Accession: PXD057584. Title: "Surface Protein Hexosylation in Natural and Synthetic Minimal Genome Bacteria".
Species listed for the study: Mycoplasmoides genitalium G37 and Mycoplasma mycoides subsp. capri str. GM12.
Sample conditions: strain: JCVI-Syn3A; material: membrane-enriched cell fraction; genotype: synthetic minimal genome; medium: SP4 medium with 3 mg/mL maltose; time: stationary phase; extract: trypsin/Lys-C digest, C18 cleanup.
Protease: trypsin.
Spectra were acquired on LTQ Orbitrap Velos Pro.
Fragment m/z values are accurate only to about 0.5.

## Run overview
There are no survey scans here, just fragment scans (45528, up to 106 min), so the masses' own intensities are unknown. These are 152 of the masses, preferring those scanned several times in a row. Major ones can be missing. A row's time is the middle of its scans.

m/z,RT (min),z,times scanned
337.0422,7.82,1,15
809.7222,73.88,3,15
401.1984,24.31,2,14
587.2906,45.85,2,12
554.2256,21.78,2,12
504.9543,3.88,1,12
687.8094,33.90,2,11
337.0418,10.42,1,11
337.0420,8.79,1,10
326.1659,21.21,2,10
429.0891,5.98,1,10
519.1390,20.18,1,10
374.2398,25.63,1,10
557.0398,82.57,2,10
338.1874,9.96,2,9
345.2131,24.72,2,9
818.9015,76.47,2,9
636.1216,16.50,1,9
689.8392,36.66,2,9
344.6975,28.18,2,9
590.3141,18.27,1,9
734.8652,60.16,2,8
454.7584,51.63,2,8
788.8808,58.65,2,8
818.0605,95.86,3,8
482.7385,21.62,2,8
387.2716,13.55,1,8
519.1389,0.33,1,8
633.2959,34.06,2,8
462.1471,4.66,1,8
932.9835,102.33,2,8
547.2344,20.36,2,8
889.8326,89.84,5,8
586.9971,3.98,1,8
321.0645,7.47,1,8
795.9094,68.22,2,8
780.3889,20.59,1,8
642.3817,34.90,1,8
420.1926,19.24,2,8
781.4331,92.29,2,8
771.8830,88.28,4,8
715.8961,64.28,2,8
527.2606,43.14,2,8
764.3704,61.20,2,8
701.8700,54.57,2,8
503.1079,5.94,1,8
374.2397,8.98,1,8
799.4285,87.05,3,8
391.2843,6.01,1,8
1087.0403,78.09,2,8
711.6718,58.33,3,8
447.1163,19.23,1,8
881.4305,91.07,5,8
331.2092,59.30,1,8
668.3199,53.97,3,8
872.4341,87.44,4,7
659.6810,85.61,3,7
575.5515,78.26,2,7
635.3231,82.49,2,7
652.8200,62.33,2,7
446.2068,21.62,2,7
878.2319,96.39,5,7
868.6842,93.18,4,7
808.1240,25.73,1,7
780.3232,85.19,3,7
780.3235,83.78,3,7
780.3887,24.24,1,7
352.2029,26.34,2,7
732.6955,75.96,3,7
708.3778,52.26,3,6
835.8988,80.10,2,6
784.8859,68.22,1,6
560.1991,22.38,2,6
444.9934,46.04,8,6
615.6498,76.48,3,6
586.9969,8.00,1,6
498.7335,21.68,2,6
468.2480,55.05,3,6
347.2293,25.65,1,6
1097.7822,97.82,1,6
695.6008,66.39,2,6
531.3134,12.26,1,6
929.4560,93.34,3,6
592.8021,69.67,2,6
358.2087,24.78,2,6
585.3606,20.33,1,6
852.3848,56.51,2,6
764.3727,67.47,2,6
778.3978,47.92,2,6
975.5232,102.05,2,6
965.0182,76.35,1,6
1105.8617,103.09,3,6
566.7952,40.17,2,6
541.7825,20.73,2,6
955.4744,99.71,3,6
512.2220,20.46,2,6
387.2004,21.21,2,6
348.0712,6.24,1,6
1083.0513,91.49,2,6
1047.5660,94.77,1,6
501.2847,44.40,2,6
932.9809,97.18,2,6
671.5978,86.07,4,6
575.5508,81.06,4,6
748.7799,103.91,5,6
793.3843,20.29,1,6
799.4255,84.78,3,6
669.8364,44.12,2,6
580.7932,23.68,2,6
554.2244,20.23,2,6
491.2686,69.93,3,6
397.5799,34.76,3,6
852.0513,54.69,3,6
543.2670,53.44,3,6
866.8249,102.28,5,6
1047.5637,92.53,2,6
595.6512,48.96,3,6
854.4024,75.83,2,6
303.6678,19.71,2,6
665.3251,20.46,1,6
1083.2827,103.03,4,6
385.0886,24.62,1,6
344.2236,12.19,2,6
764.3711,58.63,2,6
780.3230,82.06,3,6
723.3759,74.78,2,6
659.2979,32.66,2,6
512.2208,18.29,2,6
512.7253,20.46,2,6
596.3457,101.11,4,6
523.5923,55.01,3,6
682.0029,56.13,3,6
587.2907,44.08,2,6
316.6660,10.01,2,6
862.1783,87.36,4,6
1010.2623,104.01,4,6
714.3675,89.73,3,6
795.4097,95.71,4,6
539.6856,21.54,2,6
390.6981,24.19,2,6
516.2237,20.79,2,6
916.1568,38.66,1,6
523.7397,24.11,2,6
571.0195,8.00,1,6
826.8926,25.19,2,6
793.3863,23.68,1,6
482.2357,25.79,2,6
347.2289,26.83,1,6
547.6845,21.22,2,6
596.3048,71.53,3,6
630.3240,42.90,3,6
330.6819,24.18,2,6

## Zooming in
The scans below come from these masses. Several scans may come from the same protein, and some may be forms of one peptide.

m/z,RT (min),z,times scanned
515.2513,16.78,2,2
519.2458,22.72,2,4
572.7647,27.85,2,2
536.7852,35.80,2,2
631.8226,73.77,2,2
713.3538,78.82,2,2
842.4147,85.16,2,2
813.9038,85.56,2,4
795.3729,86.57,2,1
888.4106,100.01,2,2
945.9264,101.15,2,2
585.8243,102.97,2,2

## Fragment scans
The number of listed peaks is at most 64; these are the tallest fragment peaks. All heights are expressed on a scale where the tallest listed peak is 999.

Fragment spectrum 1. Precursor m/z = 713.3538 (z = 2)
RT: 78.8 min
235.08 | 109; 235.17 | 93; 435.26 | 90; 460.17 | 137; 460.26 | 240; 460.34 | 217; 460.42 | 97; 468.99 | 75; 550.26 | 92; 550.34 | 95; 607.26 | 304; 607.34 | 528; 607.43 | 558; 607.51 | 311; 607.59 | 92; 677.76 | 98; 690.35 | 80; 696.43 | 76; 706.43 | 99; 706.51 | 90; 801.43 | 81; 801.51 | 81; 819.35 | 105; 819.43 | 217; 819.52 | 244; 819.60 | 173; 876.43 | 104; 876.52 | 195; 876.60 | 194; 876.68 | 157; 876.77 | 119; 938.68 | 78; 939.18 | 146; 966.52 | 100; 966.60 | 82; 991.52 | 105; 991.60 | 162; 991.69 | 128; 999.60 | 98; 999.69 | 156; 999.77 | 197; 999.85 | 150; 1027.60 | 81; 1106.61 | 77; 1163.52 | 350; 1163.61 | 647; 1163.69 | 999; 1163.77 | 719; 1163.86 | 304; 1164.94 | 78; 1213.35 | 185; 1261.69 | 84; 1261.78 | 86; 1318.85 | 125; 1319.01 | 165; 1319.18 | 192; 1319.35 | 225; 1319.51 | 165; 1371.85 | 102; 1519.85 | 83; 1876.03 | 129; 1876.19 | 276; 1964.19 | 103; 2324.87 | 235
Fragment assignments: {"a2": 235.08, "b4": 435.26, "y4": 460.26, "b5": 550.34, "y5": 607.51, "y6": 706.43, "b8-H2O": 801.43, "b8 or y7": 819.35, "y8": 876.52, "a9": 938.68, "b9": 966.52, "y9": 991.60, "y10": 1106.61, "y11": 1163.69}
Peptide: YVGDDGLVFGIDR (99%)

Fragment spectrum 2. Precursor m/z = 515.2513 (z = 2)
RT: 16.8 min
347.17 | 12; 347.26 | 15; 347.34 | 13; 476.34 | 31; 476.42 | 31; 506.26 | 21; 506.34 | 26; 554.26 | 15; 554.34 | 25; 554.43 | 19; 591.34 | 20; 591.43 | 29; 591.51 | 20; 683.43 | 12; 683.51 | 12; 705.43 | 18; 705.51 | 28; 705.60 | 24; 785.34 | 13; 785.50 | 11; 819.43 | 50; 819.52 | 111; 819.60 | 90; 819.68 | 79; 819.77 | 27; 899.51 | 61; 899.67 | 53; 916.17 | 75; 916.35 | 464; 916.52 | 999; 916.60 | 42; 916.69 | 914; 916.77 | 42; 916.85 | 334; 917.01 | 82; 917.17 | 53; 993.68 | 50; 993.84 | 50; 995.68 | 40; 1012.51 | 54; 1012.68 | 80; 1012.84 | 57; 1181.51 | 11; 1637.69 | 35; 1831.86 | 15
Fragment assignments: {"y3": 347.34, "y4": 476.34, "prec-H2O++": 506.34, "b5": 554.34, "y5": 591.43, "b6": 683.43, "y6": 705.51, "y7": 819.52, "y8-NH3": 899.51, "y8": 916.52}
Peptide: IPNNDEATR (90%)

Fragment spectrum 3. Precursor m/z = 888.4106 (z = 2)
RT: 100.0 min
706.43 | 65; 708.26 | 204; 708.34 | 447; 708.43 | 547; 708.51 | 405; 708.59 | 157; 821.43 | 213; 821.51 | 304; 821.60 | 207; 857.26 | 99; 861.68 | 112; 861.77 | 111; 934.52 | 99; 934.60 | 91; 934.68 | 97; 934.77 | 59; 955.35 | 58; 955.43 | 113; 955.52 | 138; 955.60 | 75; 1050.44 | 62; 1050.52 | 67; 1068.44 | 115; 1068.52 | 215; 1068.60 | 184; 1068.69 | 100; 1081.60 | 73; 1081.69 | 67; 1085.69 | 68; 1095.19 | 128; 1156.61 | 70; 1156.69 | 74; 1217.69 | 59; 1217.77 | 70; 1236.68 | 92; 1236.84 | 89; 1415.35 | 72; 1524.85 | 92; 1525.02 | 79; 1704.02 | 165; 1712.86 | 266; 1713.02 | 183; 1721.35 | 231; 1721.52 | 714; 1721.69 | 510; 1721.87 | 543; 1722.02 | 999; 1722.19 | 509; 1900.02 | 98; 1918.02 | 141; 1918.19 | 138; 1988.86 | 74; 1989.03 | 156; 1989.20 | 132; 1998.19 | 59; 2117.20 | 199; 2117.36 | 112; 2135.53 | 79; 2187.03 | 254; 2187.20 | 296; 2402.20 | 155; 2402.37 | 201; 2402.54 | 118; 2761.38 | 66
Fragment assignments: {"y6": 708.43, "y7": 821.51, "y8": 934.52, "b7": 955.52, "b8-H2O": 1050.52, "b8": 1068.52, "y9": 1081.60}
Peptide: WDYDDFIIPDSVYK (65%); else something unlisted (35%)

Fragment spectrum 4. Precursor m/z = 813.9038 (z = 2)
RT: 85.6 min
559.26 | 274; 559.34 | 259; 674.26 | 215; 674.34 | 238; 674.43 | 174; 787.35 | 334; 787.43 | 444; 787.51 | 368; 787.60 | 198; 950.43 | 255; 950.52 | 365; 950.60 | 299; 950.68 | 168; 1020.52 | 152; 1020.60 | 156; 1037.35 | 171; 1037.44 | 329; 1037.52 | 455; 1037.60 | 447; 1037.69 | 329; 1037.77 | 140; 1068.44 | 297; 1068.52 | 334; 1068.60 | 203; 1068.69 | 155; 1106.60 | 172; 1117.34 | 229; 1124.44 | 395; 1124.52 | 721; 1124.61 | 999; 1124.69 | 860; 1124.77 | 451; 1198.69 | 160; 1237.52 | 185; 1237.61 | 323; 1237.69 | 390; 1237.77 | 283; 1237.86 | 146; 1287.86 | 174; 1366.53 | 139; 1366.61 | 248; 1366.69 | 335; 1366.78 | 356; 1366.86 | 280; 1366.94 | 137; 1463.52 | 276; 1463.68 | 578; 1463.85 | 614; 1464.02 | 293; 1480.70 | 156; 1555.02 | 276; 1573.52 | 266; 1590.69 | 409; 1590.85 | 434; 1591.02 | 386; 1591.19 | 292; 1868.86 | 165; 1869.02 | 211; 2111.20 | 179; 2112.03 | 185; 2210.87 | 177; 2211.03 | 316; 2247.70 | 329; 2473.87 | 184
Fragment assignments: {"y5": 559.26, "y6": 674.34, "y7": 787.43, "y8": 950.52, "y9-NH3": 1020.60, "y9": 1037.52, "b9": 1068.52, "y10-H2O": 1106.60, "y10": 1124.61, "y11": 1237.69, "y12": 1366.78, "y13": 1463.85, "b13": 1480.70}
Peptide: YPELSSYLDNAINK (99%)

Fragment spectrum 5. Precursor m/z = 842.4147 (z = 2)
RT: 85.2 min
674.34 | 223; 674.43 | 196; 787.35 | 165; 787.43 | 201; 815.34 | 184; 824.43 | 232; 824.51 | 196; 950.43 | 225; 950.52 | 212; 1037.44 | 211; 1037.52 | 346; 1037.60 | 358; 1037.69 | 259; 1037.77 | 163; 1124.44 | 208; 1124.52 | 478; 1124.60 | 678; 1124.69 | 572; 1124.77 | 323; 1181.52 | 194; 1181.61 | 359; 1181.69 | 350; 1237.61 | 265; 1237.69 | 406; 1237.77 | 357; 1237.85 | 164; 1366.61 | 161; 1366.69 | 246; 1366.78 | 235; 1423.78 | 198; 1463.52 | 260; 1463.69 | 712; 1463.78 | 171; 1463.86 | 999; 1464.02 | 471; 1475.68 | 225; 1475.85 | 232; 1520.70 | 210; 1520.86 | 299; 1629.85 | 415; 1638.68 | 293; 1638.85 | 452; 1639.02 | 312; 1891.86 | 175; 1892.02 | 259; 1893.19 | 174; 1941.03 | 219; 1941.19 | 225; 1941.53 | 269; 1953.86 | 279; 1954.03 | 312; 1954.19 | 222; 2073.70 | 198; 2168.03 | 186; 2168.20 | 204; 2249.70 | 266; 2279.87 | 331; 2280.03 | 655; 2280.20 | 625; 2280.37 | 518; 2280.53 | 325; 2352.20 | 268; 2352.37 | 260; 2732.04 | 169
Fragment assignments: {"y6": 674.34, "y7": 787.43, "y8": 950.43, "y9": 1037.60, "y10": 1124.60, "y11": 1237.69, "y12": 1366.69, "b12": 1423.78, "y13": 1463.86, "b13-NH3": 1520.86}
Peptide: (+57.02)-YPELSSYLDNAINK (30%); else something unlisted (70%)

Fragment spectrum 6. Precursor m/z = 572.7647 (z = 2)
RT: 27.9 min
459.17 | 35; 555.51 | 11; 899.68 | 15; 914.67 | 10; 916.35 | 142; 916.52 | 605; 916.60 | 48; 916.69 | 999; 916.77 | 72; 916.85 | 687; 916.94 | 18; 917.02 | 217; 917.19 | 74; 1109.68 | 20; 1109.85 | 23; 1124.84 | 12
Fragment assignments: {"y8": 916.69}
Peptide: DIPNNDEATR (60%); else something unlisted (40%)

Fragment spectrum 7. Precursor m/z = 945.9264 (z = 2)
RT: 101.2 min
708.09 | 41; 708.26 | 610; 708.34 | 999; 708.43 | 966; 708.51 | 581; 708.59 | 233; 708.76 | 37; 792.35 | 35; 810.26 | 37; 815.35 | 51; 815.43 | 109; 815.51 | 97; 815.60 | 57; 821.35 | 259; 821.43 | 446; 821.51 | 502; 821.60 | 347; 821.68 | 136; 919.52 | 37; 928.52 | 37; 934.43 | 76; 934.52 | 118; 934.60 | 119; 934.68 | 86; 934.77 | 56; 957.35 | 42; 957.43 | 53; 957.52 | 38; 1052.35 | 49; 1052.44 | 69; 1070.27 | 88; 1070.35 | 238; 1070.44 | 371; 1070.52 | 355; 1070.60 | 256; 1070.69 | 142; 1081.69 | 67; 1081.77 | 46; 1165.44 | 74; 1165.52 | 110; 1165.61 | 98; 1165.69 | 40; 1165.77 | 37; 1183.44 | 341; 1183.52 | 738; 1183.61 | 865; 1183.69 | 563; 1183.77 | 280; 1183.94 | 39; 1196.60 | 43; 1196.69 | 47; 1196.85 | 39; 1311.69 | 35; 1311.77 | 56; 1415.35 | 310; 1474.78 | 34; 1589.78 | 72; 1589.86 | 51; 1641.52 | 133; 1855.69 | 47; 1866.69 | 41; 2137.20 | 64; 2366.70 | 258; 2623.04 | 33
Fragment assignments: {"y6": 708.34, "b6-H2O": 792.35, "b6": 810.26, "y7": 821.51, "y8": 934.60, "b7": 957.43, "b8-H2O": 1052.44, "b8": 1070.44, "y9": 1081.69, "b9-H2O": 1165.52, "b9": 1183.61, "y10": 1196.69, "y11": 1311.77, "y12": 1474.78, "y13": 1589.78}
Peptide: DWDYDDFIIPDSVYK (99%)

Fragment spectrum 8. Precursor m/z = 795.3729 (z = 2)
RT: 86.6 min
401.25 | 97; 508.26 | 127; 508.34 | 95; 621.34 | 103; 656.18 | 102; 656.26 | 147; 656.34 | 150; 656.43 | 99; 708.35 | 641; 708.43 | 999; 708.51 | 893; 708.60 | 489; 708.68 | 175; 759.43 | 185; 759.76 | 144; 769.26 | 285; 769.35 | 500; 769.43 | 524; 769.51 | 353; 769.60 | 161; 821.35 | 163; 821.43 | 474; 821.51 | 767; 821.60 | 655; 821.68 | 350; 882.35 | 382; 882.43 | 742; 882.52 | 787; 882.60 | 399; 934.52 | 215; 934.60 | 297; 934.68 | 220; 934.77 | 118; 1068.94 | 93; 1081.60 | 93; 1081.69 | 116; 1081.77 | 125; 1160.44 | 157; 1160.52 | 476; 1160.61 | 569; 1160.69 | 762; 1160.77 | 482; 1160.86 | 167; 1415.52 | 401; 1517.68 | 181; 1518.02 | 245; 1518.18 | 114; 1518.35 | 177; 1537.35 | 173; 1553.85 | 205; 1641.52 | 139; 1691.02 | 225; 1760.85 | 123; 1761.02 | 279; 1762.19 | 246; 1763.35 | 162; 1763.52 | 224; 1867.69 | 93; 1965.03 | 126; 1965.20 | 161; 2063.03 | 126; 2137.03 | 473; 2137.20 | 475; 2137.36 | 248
Against scan 7, the neutral mass is about 301.11 Da lighter. The peaks in common include that scan's y6, y7, y8 and y9. Moved by the same mass: scan 7's b7 to 656.34 (b5 here), b8 to 769.43 (b6 here), b9 to 882.52 (b7 here).
Fragment assignments: {"b5": 656.34, "y6": 708.43, "b6": 769.43, "y7": 821.51, "b7": 882.52, "y8": 934.60, "y9": 1081.77}
Peptide: DYDDFIIPDSVYK (90%)

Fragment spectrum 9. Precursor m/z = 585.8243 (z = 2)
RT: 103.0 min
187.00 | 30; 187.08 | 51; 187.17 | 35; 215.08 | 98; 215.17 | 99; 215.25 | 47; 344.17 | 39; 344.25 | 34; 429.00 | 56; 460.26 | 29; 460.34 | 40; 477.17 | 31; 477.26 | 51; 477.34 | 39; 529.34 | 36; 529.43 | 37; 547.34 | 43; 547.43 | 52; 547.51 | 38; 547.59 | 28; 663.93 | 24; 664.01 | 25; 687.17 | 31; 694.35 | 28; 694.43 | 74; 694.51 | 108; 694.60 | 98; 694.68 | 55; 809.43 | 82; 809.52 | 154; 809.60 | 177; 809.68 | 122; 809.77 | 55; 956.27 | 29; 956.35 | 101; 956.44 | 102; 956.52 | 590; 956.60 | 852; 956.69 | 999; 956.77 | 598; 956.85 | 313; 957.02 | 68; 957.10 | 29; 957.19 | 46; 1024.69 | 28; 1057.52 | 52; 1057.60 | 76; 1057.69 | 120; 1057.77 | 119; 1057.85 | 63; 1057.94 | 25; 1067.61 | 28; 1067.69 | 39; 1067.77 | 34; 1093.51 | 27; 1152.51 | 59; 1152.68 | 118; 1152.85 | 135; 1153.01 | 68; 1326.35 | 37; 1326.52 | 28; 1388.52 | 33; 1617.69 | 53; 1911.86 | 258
Fragment assignments: {"a2": 187.08, "b2": 215.17, "b3-H2O": 344.17, "y4": 460.34, "b4": 477.26, "y5": 547.43, "y6": 694.51, "y7": 809.60, "y8": 956.69, "b9": 1024.69, "y9": 1057.69}
Peptide: ITFDFSSLLK (90%)

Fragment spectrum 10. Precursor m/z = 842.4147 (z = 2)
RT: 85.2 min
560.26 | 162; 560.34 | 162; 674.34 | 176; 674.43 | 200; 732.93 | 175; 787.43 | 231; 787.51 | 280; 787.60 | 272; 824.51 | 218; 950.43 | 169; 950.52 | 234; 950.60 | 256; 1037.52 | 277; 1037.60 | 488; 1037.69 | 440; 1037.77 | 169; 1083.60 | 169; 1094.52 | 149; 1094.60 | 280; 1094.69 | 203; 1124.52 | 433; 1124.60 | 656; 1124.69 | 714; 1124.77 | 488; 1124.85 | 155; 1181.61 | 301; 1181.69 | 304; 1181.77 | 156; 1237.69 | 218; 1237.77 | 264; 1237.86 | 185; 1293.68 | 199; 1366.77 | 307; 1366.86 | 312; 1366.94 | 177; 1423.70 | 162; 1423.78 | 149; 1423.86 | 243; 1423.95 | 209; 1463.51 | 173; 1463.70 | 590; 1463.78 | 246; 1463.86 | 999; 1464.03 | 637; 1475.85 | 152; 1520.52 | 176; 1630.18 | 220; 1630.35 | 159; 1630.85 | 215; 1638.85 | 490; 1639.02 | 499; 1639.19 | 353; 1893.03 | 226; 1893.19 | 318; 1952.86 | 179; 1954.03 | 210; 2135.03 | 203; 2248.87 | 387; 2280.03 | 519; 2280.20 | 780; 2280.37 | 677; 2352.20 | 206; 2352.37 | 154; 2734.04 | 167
Fragment assignments: {"b4": 560.34, "y6": 674.43, "y7": 787.51, "y8": 950.60, "y9": 1037.60, "y10": 1124.69, "y11": 1237.77, "b11-NH3": 1293.68, "y12": 1366.86, "b12": 1423.86, "y13": 1463.86}
Peptide: (+57.02)-YPELSSYLDNAINK (30%); else something unlisted (70%)

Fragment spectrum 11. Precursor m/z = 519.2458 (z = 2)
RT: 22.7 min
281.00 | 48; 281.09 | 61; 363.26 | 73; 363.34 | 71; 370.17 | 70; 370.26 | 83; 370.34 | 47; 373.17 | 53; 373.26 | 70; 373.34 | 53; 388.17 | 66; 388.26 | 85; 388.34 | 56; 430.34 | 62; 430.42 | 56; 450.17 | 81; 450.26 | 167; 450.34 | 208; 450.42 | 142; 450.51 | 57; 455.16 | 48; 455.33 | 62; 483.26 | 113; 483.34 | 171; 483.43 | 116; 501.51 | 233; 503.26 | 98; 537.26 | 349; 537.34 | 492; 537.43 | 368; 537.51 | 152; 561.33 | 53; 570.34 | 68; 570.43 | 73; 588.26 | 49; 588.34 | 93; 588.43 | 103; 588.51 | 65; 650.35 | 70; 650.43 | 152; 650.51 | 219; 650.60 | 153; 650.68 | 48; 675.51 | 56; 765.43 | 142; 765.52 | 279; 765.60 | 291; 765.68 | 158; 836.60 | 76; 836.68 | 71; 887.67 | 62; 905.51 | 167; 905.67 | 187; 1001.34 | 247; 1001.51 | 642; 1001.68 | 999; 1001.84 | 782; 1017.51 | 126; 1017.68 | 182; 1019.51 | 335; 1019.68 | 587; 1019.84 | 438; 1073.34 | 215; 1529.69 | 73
Fragment assignments: {"y3": 363.26, "b5-H2O": 370.26, "b5": 388.26, "y4": 450.34, "b6-H2O": 483.34, "b6": 501.51, "y5": 537.34, "b7-H2O": 570.43, "b7": 588.43, "y6": 650.51, "b8": 675.51, "y7": 765.60, "y8": 836.60, "y9-H2O": 905.67}
Peptide: GGSADLSSSTR (90%)

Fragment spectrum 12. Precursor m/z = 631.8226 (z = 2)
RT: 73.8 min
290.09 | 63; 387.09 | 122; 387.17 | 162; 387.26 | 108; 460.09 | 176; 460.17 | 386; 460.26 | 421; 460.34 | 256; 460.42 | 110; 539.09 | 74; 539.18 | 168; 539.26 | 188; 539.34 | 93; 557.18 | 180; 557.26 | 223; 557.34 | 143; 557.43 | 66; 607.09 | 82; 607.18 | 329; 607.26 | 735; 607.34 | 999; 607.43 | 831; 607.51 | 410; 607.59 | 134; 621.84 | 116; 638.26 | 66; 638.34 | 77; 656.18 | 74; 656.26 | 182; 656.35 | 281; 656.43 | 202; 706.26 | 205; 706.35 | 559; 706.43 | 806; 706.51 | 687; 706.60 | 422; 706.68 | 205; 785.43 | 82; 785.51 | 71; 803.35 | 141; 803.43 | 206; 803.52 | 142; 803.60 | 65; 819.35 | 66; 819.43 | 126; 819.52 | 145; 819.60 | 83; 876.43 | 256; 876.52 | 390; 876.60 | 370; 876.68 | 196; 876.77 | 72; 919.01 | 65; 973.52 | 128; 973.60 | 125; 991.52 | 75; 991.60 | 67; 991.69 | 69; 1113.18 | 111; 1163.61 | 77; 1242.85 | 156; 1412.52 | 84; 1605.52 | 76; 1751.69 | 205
Relative to scan 1, this peptide measures about 163.06 Da lighter. Shared peaks include scan 1's y4, y5, y6, y8, y9 and y11. Shifted by that mass: scan 1's b5 to 387.17 (b4 here), b9 to 803.43 (b8 here).
Fragment assignments: {"y2": 290.09, "b4": 387.17, "y4": 460.26, "b6-H2O": 539.26, "b6": 557.26, "y5": 607.34, "b7-H2O": 638.34, "b7": 656.35, "y6": 706.43, "b8-H2O": 785.43, "b8": 803.43, "y7": 819.52, "y8": 876.52, "b10": 973.52, "y9": 991.52, "y11": 1163.61}
Peptide: VGDDGLVFGIDR (99%)

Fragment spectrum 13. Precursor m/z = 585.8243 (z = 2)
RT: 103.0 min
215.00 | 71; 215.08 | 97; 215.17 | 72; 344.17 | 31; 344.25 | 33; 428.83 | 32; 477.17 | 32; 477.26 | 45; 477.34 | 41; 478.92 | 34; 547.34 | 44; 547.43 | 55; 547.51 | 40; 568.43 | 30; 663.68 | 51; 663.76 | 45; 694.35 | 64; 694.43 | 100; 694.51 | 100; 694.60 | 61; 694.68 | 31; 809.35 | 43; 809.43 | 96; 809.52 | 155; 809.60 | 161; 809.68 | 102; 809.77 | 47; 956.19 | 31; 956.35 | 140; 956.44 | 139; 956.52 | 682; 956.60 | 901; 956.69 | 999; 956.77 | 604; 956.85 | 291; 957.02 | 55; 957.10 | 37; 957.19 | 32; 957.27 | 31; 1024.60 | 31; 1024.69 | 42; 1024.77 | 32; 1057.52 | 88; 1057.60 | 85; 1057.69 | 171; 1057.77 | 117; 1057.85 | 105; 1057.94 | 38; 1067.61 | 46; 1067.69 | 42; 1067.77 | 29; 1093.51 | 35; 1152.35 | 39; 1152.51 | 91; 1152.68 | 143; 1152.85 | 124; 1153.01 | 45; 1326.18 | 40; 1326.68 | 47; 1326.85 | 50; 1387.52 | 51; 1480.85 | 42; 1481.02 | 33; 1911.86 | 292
Same precursor as scan 9 and at about the same time. Recurring here: scan 9's b2, b4, b9, y5, y6, y7, y8 and y9.
Fragment assignments: {"b2": 215.08, "b3-H2O": 344.25, "b4": 477.26, "y8++": 478.92, "y5": 547.43, "y6": 694.51, "y7": 809.60, "y8": 956.69, "b9": 1024.69, "y9": 1057.69}
Peptide: ITFDFSSLLK (90%)

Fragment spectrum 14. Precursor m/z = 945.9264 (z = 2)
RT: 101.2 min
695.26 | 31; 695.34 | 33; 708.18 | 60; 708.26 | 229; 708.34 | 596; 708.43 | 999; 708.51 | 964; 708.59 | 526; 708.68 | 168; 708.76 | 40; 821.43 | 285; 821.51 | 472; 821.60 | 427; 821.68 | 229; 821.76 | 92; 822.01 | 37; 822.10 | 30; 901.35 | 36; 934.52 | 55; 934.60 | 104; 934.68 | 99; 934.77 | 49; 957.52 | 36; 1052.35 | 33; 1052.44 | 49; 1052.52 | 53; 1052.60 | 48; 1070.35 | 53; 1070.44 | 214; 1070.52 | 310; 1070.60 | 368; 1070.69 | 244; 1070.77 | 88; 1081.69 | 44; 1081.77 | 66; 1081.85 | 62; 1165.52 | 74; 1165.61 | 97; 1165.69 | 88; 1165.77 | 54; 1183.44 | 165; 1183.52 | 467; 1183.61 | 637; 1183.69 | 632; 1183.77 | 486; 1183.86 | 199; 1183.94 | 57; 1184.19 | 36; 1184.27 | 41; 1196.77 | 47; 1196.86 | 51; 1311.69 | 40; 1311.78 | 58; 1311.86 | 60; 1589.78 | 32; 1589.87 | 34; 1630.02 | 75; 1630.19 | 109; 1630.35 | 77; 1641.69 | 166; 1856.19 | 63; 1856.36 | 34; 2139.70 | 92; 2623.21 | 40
Same precursor as scan 7 and at about the same time. The peaks in common include that scan's b9, y6, y7, y8, y9, y10, y11 and y13.
Fragment assignments: {"b5": 695.34, "y6": 708.43, "y7": 821.51, "y8": 934.60, "b7": 957.52, "b8-H2O": 1052.52, "b8": 1070.60, "y9": 1081.77, "b9-H2O": 1165.61, "b9": 1183.61, "y10": 1196.86, "y11": 1311.86, "y13": 1589.87}
Peptide: DWDYDDFIIPDSVYK (90%)

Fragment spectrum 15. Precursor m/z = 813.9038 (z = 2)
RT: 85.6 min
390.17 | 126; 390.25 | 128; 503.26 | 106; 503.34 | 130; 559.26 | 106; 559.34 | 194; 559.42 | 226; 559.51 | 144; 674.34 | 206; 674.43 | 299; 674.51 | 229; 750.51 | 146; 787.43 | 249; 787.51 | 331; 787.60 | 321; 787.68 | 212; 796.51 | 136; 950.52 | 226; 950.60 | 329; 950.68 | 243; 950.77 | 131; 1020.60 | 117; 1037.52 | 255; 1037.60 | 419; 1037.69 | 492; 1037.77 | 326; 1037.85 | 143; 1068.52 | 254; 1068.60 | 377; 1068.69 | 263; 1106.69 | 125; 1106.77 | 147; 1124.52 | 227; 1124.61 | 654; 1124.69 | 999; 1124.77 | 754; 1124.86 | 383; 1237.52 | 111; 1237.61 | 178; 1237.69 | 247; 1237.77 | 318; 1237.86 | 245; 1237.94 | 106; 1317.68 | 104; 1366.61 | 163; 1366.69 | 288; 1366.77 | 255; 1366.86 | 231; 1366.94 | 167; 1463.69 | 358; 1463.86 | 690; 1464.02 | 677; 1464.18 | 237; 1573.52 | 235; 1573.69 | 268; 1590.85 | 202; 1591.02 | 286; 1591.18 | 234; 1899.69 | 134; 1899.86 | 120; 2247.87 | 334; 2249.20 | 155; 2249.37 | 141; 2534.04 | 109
The same precursor as scan 4 and at about the same time. Shared peaks include scan 4's y5, y6, y7, y8, y9, y10, y11 and y13.
Fragment assignments: {"b3": 390.25, "b4": 503.34, "y5": 559.42, "y6": 674.43, "y7": 787.51, "y8": 950.60, "y9-NH3": 1020.60, "y9": 1037.69, "b9": 1068.60, "y10-H2O": 1106.77, "y10": 1124.69, "y11": 1237.77, "b12 or y12": 1366.61, "y13": 1463.86}
Peptide: YPELSSYLDNAINK (90%)

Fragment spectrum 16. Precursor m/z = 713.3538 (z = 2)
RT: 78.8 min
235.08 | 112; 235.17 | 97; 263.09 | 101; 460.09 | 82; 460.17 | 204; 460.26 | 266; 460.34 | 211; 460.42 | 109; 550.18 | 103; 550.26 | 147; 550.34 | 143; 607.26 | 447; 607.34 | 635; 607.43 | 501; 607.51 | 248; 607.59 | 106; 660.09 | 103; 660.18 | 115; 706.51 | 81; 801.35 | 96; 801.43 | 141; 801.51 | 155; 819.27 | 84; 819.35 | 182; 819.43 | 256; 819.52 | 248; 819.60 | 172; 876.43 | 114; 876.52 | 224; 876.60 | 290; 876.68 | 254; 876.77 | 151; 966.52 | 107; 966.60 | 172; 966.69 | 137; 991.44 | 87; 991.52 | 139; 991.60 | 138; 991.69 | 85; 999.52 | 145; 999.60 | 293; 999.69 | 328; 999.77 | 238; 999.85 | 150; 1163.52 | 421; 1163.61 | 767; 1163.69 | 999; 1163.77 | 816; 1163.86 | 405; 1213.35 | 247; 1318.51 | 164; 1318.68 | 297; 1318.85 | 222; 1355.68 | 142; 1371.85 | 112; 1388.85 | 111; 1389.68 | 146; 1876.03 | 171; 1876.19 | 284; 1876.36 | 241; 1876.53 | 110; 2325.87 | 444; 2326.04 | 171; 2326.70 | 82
The same precursor as scan 1 and at about the same time. Shared peaks include that scan's b5, b9, y4, y5, y6, y8, y9 and y11.
Fragment assignments: {"a2": 235.08, "b2": 263.09, "y4": 460.26, "b5": 550.26, "y5": 607.51, "y6": 706.51, "b8-H2O": 801.43, "b8 or y7": 819.27, "y8": 876.60, "b9": 966.60, "y9": 991.52, "y11": 1163.69}
Peptide: YVGDDGLVFGIDR (99%)

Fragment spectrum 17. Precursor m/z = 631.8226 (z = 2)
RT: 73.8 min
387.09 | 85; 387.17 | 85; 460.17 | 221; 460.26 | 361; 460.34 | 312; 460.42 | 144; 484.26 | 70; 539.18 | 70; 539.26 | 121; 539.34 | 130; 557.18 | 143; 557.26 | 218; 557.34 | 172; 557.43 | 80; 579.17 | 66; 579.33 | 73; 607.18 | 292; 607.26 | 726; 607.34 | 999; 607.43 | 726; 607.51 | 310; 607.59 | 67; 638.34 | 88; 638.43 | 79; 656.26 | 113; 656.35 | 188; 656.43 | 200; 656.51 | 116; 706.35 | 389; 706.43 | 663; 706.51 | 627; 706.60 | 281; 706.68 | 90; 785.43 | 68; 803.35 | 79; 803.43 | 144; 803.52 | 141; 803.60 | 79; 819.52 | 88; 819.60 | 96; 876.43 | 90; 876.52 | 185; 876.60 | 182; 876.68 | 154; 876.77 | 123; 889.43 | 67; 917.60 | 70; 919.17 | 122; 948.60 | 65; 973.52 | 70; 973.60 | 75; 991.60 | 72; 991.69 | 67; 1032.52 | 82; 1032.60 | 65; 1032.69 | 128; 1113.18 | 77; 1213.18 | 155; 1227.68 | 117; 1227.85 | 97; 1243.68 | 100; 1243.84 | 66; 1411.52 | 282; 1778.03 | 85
Same precursor as scan 12 and at about the same time. The peaks in common include that scan's b7, b8, y4, y5, y6, y7, y8 and y9.
Fragment assignments: {"b4": 387.09, "y4": 460.26, "b6-H2O": 539.34, "b6": 557.26, "y5": 607.34, "b7-H2O": 638.34, "b7": 656.43, "y6": 706.43, "b8-H2O": 785.43, "b8": 803.43, "y7": 819.60, "y8": 876.52, "y9": 991.60}
Peptide: VGDDGLVFGIDR (99%)

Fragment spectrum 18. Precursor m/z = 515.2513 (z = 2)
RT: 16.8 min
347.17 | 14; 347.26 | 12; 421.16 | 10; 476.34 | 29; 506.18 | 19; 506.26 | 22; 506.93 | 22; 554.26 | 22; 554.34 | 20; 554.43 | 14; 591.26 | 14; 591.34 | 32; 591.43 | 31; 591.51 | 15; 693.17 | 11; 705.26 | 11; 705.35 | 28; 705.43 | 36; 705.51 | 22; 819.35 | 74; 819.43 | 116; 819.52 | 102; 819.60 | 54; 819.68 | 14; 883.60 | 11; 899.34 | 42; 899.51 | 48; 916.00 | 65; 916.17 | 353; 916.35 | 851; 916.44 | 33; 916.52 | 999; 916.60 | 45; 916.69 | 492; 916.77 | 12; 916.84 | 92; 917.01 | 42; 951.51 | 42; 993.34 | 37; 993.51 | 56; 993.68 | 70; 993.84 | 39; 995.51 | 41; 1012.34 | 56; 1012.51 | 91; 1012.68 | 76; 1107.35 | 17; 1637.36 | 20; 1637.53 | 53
Same precursor as scan 2 and at about the same time. Shared peaks include that scan's b5, y3, y4, y5, y6, y7 and y8.
Fragment assignments: {"y3": 347.26, "y4": 476.34, "prec-H2O++": 506.26, "b5": 554.26, "y5": 591.34, "y6": 705.43, "y7": 819.43, "y8-NH3": 899.51, "y8": 916.52}
Peptide: IPNNDEATR (90%)

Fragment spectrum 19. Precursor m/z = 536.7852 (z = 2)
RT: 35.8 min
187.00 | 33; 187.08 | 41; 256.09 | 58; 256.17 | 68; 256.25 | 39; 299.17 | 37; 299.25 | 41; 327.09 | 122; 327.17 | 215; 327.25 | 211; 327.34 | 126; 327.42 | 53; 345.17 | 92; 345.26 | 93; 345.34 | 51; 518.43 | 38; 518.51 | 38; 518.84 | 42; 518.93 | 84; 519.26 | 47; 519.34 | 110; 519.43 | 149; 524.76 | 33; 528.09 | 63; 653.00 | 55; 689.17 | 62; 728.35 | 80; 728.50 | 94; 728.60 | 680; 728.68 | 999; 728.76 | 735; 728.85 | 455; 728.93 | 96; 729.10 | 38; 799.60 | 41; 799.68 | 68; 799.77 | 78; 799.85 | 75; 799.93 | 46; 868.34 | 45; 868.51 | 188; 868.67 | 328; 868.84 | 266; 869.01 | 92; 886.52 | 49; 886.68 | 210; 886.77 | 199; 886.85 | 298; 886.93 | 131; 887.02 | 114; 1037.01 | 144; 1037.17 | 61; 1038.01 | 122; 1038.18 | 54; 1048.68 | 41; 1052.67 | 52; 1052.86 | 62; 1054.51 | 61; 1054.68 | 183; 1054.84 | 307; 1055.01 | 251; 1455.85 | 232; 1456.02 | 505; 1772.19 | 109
Fragment assignments: {"b3-H2O": 256.17, "b4-H2O": 327.17, "b4": 345.26, "prec-H2O++": 528.09, "y7": 728.68, "y8": 799.77, "y9-H2O": 868.84, "y9": 886.85}
Peptide: GESAPANSVIK (40%); else something unlisted (60%)

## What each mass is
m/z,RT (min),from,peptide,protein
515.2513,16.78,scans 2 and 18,IPNNDEATR,tkt
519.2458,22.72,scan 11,GGSADLSSSTR,tkt
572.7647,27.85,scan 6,DIPNNDEATR (uncertain),"tkt, if the peptide is right"
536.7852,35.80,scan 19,GESAPANSVIK (only a guess),"tkt, if the peptide is right"
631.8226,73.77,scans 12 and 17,VGDDGLVFGIDR,tkt
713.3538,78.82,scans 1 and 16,YVGDDGLVFGIDR,tkt
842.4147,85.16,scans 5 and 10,(+57.02)-YPELSSYLDNAINK (only a guess),"tkt, if the peptide is right"
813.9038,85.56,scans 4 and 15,YPELSSYLDNAINK,tkt
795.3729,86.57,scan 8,DYDDFIIPDSVYK,tkt
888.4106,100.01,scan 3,WDYDDFIIPDSVYK (uncertain),"tkt, if the peptide is right"
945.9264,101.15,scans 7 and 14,DWDYDDFIIPDSVYK,tkt
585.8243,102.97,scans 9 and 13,ITFDFSSLLK,tkt

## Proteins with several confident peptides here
- Scans 1, 2, 4, 7, 8, 9, 11, 12, 13, 14, 15, 16, 17 and 18: 8 peptides of Transketolase (tkt, A0AAE2EHI4, Mycoplasma mycoides). These scans cover residues 276-290, 317-330, 332-341, 343-351, 370-380 and 613-625 of its 656 residues. Scans 3, 5, 6, 10 and 19 may belong here too.